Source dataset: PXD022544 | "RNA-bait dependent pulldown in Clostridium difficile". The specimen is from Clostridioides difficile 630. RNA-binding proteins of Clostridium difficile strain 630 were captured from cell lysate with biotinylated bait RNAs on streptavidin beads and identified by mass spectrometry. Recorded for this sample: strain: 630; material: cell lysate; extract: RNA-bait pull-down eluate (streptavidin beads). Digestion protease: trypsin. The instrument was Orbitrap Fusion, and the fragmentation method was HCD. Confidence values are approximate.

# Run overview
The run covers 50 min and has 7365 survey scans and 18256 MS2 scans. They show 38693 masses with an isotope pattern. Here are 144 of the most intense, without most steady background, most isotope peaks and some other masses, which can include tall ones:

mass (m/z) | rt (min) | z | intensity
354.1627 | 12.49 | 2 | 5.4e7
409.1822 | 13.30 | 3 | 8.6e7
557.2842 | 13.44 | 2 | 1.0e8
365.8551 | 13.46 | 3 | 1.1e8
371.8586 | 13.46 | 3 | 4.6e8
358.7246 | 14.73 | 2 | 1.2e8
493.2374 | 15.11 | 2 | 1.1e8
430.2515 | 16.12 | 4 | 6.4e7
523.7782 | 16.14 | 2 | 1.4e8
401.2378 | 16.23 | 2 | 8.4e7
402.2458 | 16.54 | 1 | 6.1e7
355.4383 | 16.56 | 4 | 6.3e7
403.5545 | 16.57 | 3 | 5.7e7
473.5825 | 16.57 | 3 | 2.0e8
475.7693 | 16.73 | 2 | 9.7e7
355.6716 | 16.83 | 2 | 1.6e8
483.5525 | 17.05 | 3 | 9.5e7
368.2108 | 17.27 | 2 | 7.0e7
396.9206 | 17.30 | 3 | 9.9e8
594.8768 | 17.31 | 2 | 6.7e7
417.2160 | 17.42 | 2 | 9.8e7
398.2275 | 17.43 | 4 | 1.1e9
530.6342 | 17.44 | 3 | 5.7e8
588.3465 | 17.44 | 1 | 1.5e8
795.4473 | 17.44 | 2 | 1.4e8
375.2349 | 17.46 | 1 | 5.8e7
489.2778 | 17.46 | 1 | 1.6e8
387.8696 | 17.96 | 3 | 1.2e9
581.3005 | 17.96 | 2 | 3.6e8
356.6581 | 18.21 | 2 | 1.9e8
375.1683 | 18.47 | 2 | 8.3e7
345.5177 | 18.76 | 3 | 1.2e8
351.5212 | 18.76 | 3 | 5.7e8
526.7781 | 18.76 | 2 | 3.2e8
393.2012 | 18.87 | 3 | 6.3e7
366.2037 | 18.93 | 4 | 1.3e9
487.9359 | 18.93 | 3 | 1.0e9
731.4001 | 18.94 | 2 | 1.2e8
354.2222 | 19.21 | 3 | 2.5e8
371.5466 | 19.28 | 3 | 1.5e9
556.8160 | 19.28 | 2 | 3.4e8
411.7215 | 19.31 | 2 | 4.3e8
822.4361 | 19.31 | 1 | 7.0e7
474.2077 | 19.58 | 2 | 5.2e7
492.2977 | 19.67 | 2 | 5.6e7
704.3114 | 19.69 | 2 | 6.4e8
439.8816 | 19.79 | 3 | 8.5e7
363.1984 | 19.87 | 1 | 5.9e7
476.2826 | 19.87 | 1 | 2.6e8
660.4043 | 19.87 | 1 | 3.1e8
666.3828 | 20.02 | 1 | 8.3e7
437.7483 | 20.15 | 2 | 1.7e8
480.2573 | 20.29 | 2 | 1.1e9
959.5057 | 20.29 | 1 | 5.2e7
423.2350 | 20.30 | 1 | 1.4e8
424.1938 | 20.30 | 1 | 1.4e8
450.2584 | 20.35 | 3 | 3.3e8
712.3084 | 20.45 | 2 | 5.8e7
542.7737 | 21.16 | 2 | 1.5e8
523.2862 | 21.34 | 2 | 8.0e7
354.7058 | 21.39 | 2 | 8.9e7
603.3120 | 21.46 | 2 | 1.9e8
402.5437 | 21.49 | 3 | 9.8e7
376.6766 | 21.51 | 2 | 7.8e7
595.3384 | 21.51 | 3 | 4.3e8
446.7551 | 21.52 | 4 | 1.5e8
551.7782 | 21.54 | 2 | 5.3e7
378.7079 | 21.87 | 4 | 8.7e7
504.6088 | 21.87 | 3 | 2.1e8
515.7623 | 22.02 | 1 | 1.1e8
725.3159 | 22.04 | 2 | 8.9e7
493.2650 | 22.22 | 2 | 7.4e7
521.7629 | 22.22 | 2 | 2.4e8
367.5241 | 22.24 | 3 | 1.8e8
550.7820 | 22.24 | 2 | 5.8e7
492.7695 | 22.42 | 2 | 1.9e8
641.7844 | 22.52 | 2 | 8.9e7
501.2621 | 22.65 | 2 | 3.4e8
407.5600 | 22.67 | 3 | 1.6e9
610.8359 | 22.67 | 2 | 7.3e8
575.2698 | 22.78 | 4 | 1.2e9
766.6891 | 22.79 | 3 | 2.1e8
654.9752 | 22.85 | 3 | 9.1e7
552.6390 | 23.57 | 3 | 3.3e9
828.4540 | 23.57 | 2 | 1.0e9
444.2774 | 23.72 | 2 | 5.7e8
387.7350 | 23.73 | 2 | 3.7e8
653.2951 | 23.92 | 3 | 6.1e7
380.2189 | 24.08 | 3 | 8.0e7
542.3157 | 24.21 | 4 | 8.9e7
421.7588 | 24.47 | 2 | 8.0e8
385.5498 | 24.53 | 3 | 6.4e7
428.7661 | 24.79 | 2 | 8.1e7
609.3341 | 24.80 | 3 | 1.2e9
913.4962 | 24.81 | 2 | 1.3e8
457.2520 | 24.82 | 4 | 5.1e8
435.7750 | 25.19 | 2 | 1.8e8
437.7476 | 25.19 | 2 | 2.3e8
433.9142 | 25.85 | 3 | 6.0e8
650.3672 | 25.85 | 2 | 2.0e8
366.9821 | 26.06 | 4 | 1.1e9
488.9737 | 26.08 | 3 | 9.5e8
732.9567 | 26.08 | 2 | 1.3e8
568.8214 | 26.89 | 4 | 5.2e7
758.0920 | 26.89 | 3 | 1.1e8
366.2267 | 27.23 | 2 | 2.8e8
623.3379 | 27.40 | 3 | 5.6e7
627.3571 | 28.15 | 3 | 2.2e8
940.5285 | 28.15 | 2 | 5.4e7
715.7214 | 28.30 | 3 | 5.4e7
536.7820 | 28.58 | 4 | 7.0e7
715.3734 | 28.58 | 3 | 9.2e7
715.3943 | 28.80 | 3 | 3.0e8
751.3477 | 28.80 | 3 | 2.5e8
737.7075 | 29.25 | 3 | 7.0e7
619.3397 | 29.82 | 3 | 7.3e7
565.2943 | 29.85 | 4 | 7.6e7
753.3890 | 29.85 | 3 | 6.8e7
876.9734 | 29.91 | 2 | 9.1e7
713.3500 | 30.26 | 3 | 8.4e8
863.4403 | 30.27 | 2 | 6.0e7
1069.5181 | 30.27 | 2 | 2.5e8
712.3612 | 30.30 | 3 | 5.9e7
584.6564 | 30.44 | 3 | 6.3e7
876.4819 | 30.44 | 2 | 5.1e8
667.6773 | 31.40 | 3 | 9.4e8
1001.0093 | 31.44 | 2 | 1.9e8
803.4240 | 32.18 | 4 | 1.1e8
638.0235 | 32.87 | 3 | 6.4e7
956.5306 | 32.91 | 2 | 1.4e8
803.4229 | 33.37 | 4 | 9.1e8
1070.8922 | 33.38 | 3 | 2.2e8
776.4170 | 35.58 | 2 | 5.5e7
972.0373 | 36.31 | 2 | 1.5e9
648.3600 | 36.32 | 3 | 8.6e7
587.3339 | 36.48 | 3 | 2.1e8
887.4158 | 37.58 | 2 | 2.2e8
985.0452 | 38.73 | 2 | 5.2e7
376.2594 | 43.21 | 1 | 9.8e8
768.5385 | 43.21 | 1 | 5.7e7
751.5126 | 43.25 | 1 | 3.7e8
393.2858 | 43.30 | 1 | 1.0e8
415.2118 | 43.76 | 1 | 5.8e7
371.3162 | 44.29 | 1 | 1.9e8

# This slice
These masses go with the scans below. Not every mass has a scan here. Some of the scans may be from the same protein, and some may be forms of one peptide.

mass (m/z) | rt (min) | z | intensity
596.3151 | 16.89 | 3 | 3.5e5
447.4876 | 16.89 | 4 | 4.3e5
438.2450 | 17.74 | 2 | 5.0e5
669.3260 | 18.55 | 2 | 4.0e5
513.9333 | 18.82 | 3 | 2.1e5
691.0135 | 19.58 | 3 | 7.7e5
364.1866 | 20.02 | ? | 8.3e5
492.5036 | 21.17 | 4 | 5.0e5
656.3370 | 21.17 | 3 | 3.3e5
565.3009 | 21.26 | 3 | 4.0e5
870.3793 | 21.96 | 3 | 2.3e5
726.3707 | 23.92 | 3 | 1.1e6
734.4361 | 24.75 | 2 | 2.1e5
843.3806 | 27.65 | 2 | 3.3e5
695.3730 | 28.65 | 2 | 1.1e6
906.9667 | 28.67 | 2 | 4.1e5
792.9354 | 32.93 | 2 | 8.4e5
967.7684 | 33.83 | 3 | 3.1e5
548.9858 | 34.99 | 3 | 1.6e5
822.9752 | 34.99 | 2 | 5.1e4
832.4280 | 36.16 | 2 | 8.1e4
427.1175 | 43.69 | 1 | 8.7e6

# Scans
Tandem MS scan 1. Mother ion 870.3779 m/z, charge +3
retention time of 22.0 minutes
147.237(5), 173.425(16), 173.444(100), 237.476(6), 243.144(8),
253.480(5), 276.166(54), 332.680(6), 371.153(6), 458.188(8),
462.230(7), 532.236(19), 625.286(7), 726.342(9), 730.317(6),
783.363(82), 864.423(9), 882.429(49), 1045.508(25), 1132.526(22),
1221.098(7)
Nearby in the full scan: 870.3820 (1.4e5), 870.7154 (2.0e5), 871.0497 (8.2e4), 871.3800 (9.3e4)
Peak labels:
276.166: y2 +TR
462.230: y4 +AD
726.342: y6 +TY
783.363: y7 +G
882.429: y8 +V
1132.526: y10 +SY
243.144: b2 +NK
532.236: b5 +SSD
864.423: y8-18
371.153: internal-DPTG
458.188: internal-PTGSD
Top candidate: NKSSDPTGSDTSGNESYVGTYADTR
Estimated confidence: very likely

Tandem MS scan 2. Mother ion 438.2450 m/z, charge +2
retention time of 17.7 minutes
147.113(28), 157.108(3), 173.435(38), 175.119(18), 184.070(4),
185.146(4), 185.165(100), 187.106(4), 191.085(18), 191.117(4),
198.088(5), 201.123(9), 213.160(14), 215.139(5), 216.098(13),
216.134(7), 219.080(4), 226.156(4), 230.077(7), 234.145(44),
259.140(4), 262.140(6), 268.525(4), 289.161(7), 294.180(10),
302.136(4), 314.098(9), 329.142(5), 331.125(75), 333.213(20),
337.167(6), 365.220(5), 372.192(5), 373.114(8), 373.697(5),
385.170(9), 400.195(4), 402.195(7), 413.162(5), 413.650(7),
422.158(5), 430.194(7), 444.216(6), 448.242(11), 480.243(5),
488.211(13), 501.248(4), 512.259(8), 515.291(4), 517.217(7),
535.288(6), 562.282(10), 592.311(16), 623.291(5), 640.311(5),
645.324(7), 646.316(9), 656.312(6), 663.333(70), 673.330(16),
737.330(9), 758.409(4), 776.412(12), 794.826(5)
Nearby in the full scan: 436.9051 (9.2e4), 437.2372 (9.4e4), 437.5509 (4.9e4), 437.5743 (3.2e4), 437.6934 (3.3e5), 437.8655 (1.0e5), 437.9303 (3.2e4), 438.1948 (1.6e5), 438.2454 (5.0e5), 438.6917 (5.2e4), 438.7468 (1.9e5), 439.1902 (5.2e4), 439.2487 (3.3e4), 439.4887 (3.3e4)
Peak labels:
147.113: y1 +K
234.145: y2 +S
333.213: y3 +V
448.242: y4 +D
562.282: y5 +N
663.333: y6 +T
776.412: y7 +I
213.160: b2 +VI
216.134: y2-18
645.324: y6-18
758.409: y7-18
185.165: a2
187.106: internal-VS
198.088: internal-TN-18
215.139: internal-IT
216.098: internal-TN
230.077: internal-ND
302.136: internal-DVS
331.125: internal-TND
430.194: internal-TNDV
Top candidate: VITNDVSK
Estimated confidence: near certain

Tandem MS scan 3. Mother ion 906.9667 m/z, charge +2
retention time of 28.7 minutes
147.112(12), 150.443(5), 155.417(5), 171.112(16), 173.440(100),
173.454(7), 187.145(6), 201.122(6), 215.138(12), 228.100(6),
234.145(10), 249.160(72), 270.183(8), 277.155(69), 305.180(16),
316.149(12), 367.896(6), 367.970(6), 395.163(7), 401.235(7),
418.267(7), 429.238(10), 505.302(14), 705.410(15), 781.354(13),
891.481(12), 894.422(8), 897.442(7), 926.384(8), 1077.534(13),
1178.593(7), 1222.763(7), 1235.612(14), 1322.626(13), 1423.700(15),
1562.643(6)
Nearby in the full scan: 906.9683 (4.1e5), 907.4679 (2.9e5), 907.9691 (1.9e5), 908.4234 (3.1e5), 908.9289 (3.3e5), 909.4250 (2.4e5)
Peak labels:
147.112: y1 +K
234.145: y2 +S
305.180: y3 +A
418.267: y4 +I
505.302: y5 +S
705.410: y7 +SL
891.481: y9 +AD
1077.534: y11 +GE
1178.593: y12 +T
1235.612: y13 +G
1322.626: y14 +S
1423.700: y15 +T
277.155: b2 +LY
401.235: y4-17
249.160: a2
187.145: internal-IT-28
201.122: internal-SL
215.138: internal-IT
316.149: internal-DSL
Top candidate: LYITSGTGEADSLSIASK
Estimated confidence: near certain

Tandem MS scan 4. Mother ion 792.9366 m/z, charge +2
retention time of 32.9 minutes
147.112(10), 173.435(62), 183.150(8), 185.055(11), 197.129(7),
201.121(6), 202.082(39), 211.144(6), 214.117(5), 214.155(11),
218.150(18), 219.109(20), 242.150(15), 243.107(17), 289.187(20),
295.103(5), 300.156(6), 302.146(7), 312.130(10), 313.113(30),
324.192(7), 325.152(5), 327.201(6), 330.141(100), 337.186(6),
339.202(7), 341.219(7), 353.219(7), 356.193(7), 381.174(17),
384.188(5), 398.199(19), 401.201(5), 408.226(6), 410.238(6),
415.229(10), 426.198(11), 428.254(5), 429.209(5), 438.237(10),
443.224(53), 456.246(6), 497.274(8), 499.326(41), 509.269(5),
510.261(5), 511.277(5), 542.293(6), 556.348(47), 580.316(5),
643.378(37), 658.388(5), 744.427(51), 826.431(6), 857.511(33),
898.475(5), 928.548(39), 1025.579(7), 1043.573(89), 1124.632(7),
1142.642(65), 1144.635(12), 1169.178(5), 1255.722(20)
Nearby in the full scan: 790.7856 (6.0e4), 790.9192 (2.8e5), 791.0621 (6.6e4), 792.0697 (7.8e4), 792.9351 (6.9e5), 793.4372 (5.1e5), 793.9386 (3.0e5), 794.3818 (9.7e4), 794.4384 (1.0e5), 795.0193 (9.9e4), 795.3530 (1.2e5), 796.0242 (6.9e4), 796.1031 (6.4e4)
Peak labels:
147.112: y1 +K
218.150: y2 +A
289.187: y3 +A
499.326: y5 +PL
556.348: y6 +G
643.378: y7 +S
744.427: y8 +T
857.511: y9 +L
928.548: y10 +A
1043.573: y11 +D
1142.642: y12 +V
1255.722: y13 +L
202.082: b2 +SN
330.141: b3 +Q
443.224: b4 +L
542.293: b5 +V
201.121: y2-17
1124.632: y12-18
185.055: b2-17
312.130: b3-18
313.113: b3-17
426.198: b4-17
302.146: a3
415.229: a4
183.150: internal-PL-28
211.144: internal-PL
214.155: internal-QL-28
242.150: internal-QL
243.107: internal-NQ
300.156: internal-DAL
339.202: internal-GPLA
341.219: internal-QLV
353.219: internal-PLAA
356.193: internal-NQL
401.201: internal-DALT
456.246: internal-QLVD
Top candidate: SNQLVDALTSGPLAAK
Estimated confidence: near certain

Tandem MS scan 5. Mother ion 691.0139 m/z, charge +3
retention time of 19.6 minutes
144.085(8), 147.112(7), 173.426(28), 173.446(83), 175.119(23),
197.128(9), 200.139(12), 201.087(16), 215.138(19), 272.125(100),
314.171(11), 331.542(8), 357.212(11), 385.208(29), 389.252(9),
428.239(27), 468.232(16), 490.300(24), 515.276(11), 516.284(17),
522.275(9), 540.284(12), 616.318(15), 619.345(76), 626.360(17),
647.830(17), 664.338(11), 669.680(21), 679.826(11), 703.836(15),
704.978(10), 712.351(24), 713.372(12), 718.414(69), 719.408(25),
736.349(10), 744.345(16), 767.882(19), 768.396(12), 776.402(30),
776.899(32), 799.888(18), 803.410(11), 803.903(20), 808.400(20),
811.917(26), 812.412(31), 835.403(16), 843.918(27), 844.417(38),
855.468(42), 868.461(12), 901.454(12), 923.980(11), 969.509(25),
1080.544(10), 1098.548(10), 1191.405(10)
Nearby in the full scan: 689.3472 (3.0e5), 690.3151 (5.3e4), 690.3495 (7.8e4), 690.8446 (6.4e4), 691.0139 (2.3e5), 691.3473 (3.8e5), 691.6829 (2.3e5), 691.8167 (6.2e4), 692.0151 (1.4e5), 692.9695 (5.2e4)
Peak labels:
175.119: y1 +R
389.252: y3 +LT
490.300: y4 +T
619.345: y5 +E
718.414: y6 +V
855.468: y7 +H
428.239: y7^2+
969.509: y8 +N
679.826: y11^2+ +NM(+15.99)Q
744.345: y12^2+ +E
808.400: y13^2+ +K
843.918: y14^2+ +A
272.125: b3 +AAE
385.208: b4 +L
1080.544: y9-17
540.284: y9-18^2+
647.830: y11-64^2+
712.351: y12-64^2+
776.402: y13-64^2+
799.888: y13-17^2+
811.917: y14-64^2+
835.403: y14-17^2+
357.212: a4
669.680: precursor-64^3+
197.128: internal-TL-18
200.139: internal-AK
201.087: internal-AE
215.138: internal-TL
314.171: internal-AEL
776.899: y13-64^2+ isotope
812.412: y14-64^2+ isotope
844.417: y14^2+ isotope
Top candidate: AAELAKENM(+15.99)QNHVETLTR
Estimated confidence: near certain

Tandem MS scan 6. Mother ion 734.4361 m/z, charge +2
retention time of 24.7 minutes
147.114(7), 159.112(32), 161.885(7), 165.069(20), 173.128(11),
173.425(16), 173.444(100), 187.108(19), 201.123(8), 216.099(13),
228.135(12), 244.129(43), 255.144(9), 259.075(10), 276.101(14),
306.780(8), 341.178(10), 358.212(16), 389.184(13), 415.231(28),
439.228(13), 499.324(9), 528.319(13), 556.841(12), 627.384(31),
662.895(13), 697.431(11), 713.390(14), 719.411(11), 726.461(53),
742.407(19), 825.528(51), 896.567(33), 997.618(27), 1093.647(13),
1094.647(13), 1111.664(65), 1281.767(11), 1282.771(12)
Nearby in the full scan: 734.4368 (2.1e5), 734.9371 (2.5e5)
Peak labels:
147.114: y1 +K
726.461: y6
825.528: y7 +V
896.567: y8 +A
997.618: y9 +T
1111.664: y10 +N
1281.767: y12 +GI
187.108: b2 +SV
244.129: b3 +G
742.407: b8
1093.647: y10-18
1094.647: y10-17
159.112: a2
216.099: internal-NT
228.135: internal-IN
1282.771: y12 isotope
Top candidate: SVGINTAVVQVRPK
Estimated confidence: near certain

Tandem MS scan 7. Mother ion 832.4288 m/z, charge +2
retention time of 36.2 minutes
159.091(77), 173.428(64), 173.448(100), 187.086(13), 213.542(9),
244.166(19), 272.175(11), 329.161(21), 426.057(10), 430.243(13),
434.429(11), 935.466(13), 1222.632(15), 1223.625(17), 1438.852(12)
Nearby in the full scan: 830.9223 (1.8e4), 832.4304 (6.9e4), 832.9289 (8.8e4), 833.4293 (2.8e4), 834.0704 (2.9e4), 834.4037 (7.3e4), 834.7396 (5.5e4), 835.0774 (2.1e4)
Peak labels:
244.166: y2 +PK
430.243: y3 +W
935.466: y7
329.161: b3 +AAW
159.091: Imm-W
Top candidate: AAWISTVYNLDWPK
Estimated confidence: very likely

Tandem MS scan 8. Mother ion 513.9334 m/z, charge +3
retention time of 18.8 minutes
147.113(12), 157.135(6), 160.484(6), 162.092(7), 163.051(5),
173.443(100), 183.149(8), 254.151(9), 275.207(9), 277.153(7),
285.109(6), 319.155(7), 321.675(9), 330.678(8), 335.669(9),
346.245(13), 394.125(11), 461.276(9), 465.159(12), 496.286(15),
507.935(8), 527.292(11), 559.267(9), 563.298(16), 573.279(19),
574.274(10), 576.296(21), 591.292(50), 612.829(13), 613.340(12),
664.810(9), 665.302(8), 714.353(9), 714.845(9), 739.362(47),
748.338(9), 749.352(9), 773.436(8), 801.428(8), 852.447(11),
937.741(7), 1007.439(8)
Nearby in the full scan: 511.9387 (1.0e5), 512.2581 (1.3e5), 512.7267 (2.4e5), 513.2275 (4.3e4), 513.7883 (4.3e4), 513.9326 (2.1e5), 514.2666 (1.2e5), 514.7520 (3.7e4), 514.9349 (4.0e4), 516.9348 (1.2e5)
Peak labels:
147.113: y1 +K
275.207: y2 +K
346.245: y3 +A
461.276: y4 +D
576.296: y5 +D
739.362: y6 +Y
852.447: y7 +L
591.292: b5
801.428: b7 +PL
559.267: y5-17
527.292: b5-64
573.279: b5-18
335.669: b6-18^2+
563.298: a5
773.436: a7
507.935: precursor-18^3+
277.153: internal-LY
394.125: internal-YDD
465.159: internal-YDDA
Top candidate: LRSM(+15.99)SPLYDDAKK
Estimated confidence: near certain

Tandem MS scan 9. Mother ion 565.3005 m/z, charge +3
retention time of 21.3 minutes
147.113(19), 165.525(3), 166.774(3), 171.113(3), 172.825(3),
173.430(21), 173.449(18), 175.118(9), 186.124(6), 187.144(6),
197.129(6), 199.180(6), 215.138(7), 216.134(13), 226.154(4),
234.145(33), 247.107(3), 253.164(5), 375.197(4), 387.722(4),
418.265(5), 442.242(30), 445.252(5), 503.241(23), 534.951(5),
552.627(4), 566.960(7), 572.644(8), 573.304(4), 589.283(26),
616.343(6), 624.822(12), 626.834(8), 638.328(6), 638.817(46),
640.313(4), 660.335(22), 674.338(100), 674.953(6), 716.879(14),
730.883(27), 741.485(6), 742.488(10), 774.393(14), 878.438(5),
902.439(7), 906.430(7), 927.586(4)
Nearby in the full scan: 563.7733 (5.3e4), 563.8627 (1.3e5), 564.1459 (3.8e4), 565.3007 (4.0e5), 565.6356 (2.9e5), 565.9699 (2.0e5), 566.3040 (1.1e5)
Peak labels:
147.113: y1 +K
234.145: y2 +S
418.265: y4 +AI
626.834: y11^2+
442.242: b4
503.241: b8^2+
589.283: b10^2+ +TA
638.817: b11^2+ +V
674.338: b12^2+ +A
730.883: b13^2+ +I
774.393: b14^2+ +S
216.134: y2-18
253.164: b2-17
171.113: internal-AV
Top candidate: LRGDERYDTAVAISK
Estimated confidence: near certain

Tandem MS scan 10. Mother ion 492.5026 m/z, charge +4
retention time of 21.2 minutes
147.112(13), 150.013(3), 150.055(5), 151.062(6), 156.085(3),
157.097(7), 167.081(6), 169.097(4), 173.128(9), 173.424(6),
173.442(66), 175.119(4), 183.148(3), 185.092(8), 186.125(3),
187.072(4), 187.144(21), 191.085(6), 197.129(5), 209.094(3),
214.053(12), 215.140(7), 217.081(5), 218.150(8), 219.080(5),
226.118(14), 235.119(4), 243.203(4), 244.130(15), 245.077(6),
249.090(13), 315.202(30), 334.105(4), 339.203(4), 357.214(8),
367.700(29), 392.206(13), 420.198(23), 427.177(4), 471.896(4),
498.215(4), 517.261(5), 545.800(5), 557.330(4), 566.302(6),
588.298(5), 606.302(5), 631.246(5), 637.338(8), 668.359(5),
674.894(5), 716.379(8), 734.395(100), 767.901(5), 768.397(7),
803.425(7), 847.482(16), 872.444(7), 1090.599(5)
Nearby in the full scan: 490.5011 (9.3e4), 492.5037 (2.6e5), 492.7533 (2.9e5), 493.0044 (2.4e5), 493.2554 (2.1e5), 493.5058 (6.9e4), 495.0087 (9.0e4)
Peak labels:
147.112: y1 +K
218.150: y2 +A
315.202: y3 +P
566.302: y5 +NH
637.338: y6 +A
734.395: y7 +P
367.700: y7^2+
847.482: y8 +L
1090.599: y10 +DK
545.800: y10^2+
767.901: y14^2+
803.425: y15^2+ +A
215.140: b2 +IT
197.129: b2-18
187.144: a2
169.097: internal-PA
187.072: internal-AD
191.085: internal-M(+15.99)A-28
217.081: internal-ES
219.080: internal-M(+15.99)A
235.119: internal-HP
244.130: internal-DK
245.077: internal-DE
249.090: internal-TM(+15.99)
334.105: internal-M(+15.99)AD
357.214: internal-IDK
420.198: internal-PANH
768.397: y14^2+ isotope
Top candidate: ITM(+15.99)ADESIDKLPANHPAK
Estimated confidence: near certain

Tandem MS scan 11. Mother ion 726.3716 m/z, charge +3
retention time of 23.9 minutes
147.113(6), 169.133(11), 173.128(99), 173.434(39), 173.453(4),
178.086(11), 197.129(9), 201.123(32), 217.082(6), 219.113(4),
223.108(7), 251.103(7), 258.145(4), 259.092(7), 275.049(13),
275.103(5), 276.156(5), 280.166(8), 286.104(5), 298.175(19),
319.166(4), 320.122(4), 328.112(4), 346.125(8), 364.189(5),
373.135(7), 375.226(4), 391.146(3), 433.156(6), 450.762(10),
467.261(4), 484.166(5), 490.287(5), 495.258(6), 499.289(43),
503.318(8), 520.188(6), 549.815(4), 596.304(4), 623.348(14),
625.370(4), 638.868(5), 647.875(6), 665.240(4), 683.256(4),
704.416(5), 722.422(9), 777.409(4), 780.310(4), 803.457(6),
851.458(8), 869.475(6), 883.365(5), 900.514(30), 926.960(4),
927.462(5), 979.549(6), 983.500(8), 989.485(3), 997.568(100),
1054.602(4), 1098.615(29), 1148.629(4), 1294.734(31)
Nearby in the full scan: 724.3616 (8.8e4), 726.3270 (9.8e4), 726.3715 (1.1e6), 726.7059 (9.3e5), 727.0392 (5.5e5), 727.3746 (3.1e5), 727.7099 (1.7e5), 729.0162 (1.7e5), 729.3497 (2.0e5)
Peak labels:
147.113: y1 +K
276.156: y2 +E
375.226: y3 +V
503.318: y4 +K
803.457: y7 +SNV
900.514: y8 +P
450.762: y8^2+
997.568: y9 +P
499.289: y9^2+
1098.615: y10 +T
549.815: y10^2+
1294.734: y12 +PV
647.875: y12^2+
201.123: b2 +SL
364.189: b3 +Y
883.365: b8
258.145: y2-18
979.549: y9-18
490.287: y9-18^2+
638.868: y12-18^2+
173.128: a2
169.133: internal-PV-28
197.129: internal-PV
217.082: internal-SE
223.108: internal-YS-28
251.103: internal-YS
259.092: internal-EE
280.166: internal-PVT-18
298.175: internal-PVT
328.112: internal-SEE-18
346.125: internal-SEE
391.146: internal-SSSE
433.156: internal-SSEE
495.258: internal-PPSNV
623.348: internal-PPSNVK
625.370: internal-PSNVKV
Top candidate: SLYSSSEEPVTPPSNVKVEK
Estimated confidence: near certain

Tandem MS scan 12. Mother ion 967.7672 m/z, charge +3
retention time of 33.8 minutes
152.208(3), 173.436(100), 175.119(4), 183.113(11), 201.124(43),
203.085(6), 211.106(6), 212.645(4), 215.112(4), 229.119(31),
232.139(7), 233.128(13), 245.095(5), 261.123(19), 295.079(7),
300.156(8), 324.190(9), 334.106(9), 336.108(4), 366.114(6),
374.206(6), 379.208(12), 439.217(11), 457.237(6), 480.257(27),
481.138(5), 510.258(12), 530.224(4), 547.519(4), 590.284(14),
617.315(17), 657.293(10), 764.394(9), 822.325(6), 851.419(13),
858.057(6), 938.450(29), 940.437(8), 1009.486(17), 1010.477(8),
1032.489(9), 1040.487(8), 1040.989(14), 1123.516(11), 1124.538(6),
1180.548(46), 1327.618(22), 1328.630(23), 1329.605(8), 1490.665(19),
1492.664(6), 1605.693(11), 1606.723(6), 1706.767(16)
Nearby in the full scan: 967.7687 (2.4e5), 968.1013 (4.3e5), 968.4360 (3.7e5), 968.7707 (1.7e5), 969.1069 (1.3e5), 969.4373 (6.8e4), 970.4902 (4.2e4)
Peak labels:
175.119: y1 +R
232.139: y2 +G
379.208: y3 +F
480.257: y4 +T
617.315: y5 +H
764.394: y6 +F
851.419: y7 +S
938.450: y8 +S
1009.486: y9 +A
1123.516: y10 +N
1180.548: y11 +G
1327.618: y12 +F
1490.665: y13 +Y
1605.693: y14 +D
1706.767: y15 +T
1040.487: y18^2+ +PYL
229.119: b2 +EV
457.237: b4 +LD
822.325: b7 +AM(+15.99)M(+15.99)
215.112: y2-17
300.156: y5-18^2+
211.106: b2-18
324.190: b3-18
439.217: b4-18
510.258: b5-18
657.293: b6-18
201.124: a2
233.128: internal-PY-28
245.095: internal-M(+15.99)P
261.123: internal-PY
295.079: internal-M(+15.99)M(+15.99)
334.106: internal-DAM(+15.99)
366.114: internal-AM(+15.99)M(+15.99)
374.206: internal-PYL
590.284: internal-PYLTD
1040.989: y18^2+ isotope
1328.630: y12 isotope
Top candidate: EVLDAM(+15.99)M(+15.99)PYLTDYFGNASSFHTFGR
Estimated confidence: near certain

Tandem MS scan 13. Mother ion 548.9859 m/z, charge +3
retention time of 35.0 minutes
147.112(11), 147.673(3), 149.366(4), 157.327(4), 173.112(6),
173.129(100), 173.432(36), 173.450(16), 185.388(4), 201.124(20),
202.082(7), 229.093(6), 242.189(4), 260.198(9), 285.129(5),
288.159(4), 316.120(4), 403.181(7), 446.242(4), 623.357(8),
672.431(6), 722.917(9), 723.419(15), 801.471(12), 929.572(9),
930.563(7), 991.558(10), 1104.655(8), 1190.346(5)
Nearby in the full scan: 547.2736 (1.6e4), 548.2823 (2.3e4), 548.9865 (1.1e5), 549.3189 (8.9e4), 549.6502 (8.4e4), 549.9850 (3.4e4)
Peak labels:
147.112: y1 +K
260.198: y2 +I
672.431: y6
801.471: y7 +E
929.572: y8 +K
722.917: y13^2+
201.124: b2 +SL
288.159: b3 +S
242.189: y2-18
173.129: a2
403.181: internal-SISD
723.419: y13^2+ isotope
Top candidate: SLSISDIKEAIEVIK
Estimated confidence: near certain

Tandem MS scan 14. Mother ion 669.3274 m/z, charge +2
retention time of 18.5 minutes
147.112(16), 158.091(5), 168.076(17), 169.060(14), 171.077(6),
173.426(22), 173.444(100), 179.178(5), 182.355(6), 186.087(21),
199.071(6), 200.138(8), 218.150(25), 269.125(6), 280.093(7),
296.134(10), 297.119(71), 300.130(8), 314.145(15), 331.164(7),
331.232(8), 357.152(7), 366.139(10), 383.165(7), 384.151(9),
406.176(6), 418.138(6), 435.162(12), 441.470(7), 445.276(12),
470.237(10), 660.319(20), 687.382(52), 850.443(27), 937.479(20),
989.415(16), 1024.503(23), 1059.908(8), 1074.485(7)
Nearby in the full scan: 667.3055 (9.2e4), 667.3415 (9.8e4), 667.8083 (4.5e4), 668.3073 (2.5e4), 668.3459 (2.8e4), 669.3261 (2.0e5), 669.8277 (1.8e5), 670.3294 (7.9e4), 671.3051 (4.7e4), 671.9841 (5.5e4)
Peak labels:
147.112: y1 +K
218.150: y2 +A
331.232: y3 +I
445.276: y4 +N
687.382: y7 +GGQ
850.443: y8 +Y
937.479: y9 +S
1024.503: y10 +S
186.087: b2 +QG
314.145: b3 +Q
200.138: y2-18
168.076: b2-18
169.060: b2-17
296.134: b3-18
297.119: b3-17
383.165: b4-18
384.151: b4-17
989.415: b10-18
158.091: a2
660.319: precursor-18^2+
300.130: internal-GQN
357.152: internal-GGQN
Top candidate: QGQSSYGGQNIAK
Estimated confidence: near certain

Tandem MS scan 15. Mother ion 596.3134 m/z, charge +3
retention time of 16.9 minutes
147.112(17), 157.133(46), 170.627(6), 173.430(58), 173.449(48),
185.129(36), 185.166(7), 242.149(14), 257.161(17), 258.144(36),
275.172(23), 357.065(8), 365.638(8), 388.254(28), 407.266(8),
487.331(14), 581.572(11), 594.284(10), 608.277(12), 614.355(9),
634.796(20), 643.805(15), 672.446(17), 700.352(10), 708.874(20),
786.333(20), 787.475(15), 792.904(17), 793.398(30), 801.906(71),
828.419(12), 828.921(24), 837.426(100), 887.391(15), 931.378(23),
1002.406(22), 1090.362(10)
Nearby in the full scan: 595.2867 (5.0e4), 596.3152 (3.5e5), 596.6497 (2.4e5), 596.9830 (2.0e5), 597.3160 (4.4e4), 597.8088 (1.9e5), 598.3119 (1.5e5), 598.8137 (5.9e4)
Peak labels:
147.112: y1 +K
275.172: y2 +Q
388.254: y3 +I
487.331: y4 +V
672.446: y6 +GK
787.475: y7 +N(+0.98)
708.874: y12^2+
801.906: y14^2+ +GE
837.426: y15^2+ +A
185.129: b2 +IA
242.149: b3 +G
700.352: b13^2+
257.161: y2-18
258.144: y2-17
792.904: y14-18^2+
793.398: y14-17^2+
828.419: y15-18^2+
828.921: y15-17^2+
157.133: a2
Top candidate: IAGENREETN(+0.98)GKVIQK
Estimated confidence: very likely

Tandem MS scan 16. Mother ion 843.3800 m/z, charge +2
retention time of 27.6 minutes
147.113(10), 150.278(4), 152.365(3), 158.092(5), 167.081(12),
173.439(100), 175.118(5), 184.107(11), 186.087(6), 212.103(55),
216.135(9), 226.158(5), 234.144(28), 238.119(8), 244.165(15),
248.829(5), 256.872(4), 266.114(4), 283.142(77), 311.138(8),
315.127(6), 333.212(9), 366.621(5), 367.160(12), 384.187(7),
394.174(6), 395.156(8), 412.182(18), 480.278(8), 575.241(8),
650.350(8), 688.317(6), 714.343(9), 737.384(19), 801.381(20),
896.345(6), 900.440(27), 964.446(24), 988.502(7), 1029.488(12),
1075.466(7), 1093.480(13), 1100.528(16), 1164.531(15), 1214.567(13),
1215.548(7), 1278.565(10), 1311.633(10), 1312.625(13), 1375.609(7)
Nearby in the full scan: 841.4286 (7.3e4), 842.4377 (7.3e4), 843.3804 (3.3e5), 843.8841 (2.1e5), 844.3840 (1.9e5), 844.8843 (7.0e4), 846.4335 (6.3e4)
Peak labels:
147.113: y1 +K
234.144: y2 +S
333.212: y3 +V
480.278: y4 +F
714.343: y6 +SM(+15.99)
801.381: y7 +S
964.446: y8 +Y
1093.480: y9 +E
1164.531: y10 +A
1278.565: y11 +N
1375.609: y12 +P
688.317: y12^2+
311.138: b2 +FY
216.135: y2-18
650.350: y6-64
737.384: y7-64
900.440: y8-64
1029.488: y9-64
1075.466: y9-18
1100.528: y10-64
1214.567: y11-64
283.142: a2
315.127: internal-NAE
412.182: internal-PNAE
575.241: internal-PNAEY
Top candidate: FYPNAEYSSM(+15.99)FVSK
Estimated confidence: near certain

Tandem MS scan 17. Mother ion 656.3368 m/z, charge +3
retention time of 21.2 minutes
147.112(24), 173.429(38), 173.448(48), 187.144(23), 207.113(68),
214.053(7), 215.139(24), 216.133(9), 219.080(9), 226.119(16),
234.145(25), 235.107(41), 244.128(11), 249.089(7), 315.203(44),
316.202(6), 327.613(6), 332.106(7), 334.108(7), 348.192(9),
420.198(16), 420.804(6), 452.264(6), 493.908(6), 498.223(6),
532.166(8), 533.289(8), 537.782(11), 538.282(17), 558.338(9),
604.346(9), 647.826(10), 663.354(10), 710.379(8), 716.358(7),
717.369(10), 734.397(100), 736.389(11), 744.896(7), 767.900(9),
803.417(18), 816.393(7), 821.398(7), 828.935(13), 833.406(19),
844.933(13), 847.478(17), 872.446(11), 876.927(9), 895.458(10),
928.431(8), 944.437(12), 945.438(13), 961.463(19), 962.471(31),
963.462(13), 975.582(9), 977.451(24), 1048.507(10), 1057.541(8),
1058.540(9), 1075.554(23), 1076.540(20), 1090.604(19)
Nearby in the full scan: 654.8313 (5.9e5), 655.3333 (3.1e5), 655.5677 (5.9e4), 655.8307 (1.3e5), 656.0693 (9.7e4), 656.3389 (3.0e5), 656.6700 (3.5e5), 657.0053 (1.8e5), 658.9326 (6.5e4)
Same neutral mass as scan 10, at another charge and at about the same time. Shared peaks include scan 10's b2, y1, y3, y7, y8, y10, y14^2+ and y15^2+.
Peak labels:
147.112: y1 +K
315.203: y3 +PA
452.264: y4 +H
734.397: y7 +PAN
847.478: y8 +L
975.582: y9 +K
1090.604: y10 +D
710.379: y13^2+ +ESI
767.900: y14^2+ +D
803.417: y15^2+ +A
876.927: y16^2+ +M(+15.99)
215.139: b2 +IT
717.369: y7-17
844.933: y16-64^2+
928.431: b9-64
187.144: a2
334.108: internal-M(+15.99)AD
420.198: internal-PANH
Top candidate: ITM(+15.99)ADESIDKLPANHPAK
Estimated confidence: near certain

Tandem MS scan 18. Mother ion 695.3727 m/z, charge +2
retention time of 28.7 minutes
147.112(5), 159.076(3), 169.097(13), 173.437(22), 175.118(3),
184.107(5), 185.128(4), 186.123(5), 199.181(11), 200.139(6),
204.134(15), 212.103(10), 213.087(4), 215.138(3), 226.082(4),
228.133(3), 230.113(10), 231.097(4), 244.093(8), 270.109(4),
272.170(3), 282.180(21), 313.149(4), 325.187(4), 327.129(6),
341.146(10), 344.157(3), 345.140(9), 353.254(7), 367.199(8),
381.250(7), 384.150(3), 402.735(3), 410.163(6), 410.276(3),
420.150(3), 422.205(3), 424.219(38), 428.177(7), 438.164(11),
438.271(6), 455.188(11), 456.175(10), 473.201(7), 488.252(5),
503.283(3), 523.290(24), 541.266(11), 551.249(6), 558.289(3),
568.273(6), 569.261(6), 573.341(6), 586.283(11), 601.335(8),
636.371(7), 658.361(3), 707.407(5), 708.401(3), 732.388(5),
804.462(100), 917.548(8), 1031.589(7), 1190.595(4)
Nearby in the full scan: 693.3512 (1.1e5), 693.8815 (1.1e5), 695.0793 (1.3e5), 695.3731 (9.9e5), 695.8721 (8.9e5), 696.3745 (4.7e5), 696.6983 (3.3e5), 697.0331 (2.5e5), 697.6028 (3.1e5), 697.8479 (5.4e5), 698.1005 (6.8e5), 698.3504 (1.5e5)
Peak labels:
147.112: y1 +K
204.134: y2 +G
367.199: y3 +Y
424.219: y4 +G
523.290: y5 +V
636.371: y6 +I
707.407: y7 +A
804.462: y8 +P
402.735: y8^2+
917.548: y9 +I
1031.589: y10 +N
230.113: b3 +AGT
473.201: b5 +EN
586.283: b6 +I
186.123: y2-18
212.103: b3-18
341.146: b4-18
455.188: b5-18
456.175: b5-17
568.273: b6-18
569.261: b6-17
558.289: a6
159.076: internal-GT
169.097: internal-PA
185.128: internal-AI
200.139: internal-NI-28
213.087: internal-TE-18
226.082: internal-EN-18
228.133: internal-NI
231.097: internal-TE
244.093: internal-EN
282.180: internal-IPA
325.187: internal-NIP
327.129: internal-TEN-18
345.140: internal-TEN
381.250: internal-PAIV
438.271: internal-PAIVG
601.335: internal-PAIVGY
Top candidate: AGTENIPAIVGYGK
Estimated confidence: near certain

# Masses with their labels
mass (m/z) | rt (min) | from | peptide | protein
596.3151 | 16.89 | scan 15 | IAGENREETN(+0.98)GKVIQK | cwp19
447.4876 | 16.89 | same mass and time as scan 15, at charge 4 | IAGENREETN(+0.98)GKVIQK | cwp19
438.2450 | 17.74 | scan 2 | VITNDVSK | cwp19
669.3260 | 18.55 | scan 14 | QGQSSYGGQNIAK | cwp19
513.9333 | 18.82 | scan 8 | LRSM(+15.99)SPLYDDAKK | iscS2
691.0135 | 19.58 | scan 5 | AAELAKENM(+15.99)QNHVETLTR | iscS2
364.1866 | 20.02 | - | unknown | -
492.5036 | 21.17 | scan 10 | ITM(+15.99)ADESIDKLPANHPAK | cwp19
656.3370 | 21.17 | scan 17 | ITM(+15.99)ADESIDKLPANHPAK | cwp19
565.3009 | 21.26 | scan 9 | LRGDERYDTAVAISK | cwp19
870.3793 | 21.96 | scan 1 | NKSSDPTGSDTSGNESYVGTYADTR | cwp19
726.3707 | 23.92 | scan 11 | SLYSSSEEPVTPPSNVKVEK | cwp19
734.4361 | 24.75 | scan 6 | SVGINTAVVQVRPK | cwp19
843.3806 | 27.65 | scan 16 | FYPNAEYSSM(+15.99)FVSK | cwp19
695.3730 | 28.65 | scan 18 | AGTENIPAIVGYGK | iscS2
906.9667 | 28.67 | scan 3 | LYITSGTGEADSLSIASK | cwp19
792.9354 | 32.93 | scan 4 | SNQLVDALTSGPLAAK | cwp19
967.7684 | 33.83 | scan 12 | EVLDAM(+15.99)M(+15.99)PYLTDYFGNASSFHTFGR | iscS2
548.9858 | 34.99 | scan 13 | SLSISDIKEAIEVIK | Aluminum resistance protein (Q187T3)
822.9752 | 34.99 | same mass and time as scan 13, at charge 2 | SLSISDIKEAIEVIK | Aluminum resistance protein (Q187T3)
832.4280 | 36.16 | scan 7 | AAWISTVYNLDWPK | cwp19
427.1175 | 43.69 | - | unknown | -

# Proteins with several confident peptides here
- Scans 1, 2, 3, 4, 6, 7, 9, 10, 11, 14, 15, 16 and 17: 12 peptides of Cell surface protein cwp19 (cwp19, Q183K2). These scans cover residues 34-47, 68-81, 133-150, 257-281, 334-346, 384-418, 531-548, 600-607 and 610-655 of its 703 residues.
- Scans 5, 8, 12 and 18: 4 peptides of Cysteine desulfurase IscS (iscS2, Q18BE4). These scans cover residues 19-43, 238-269 and 380-392 of its 397 residues.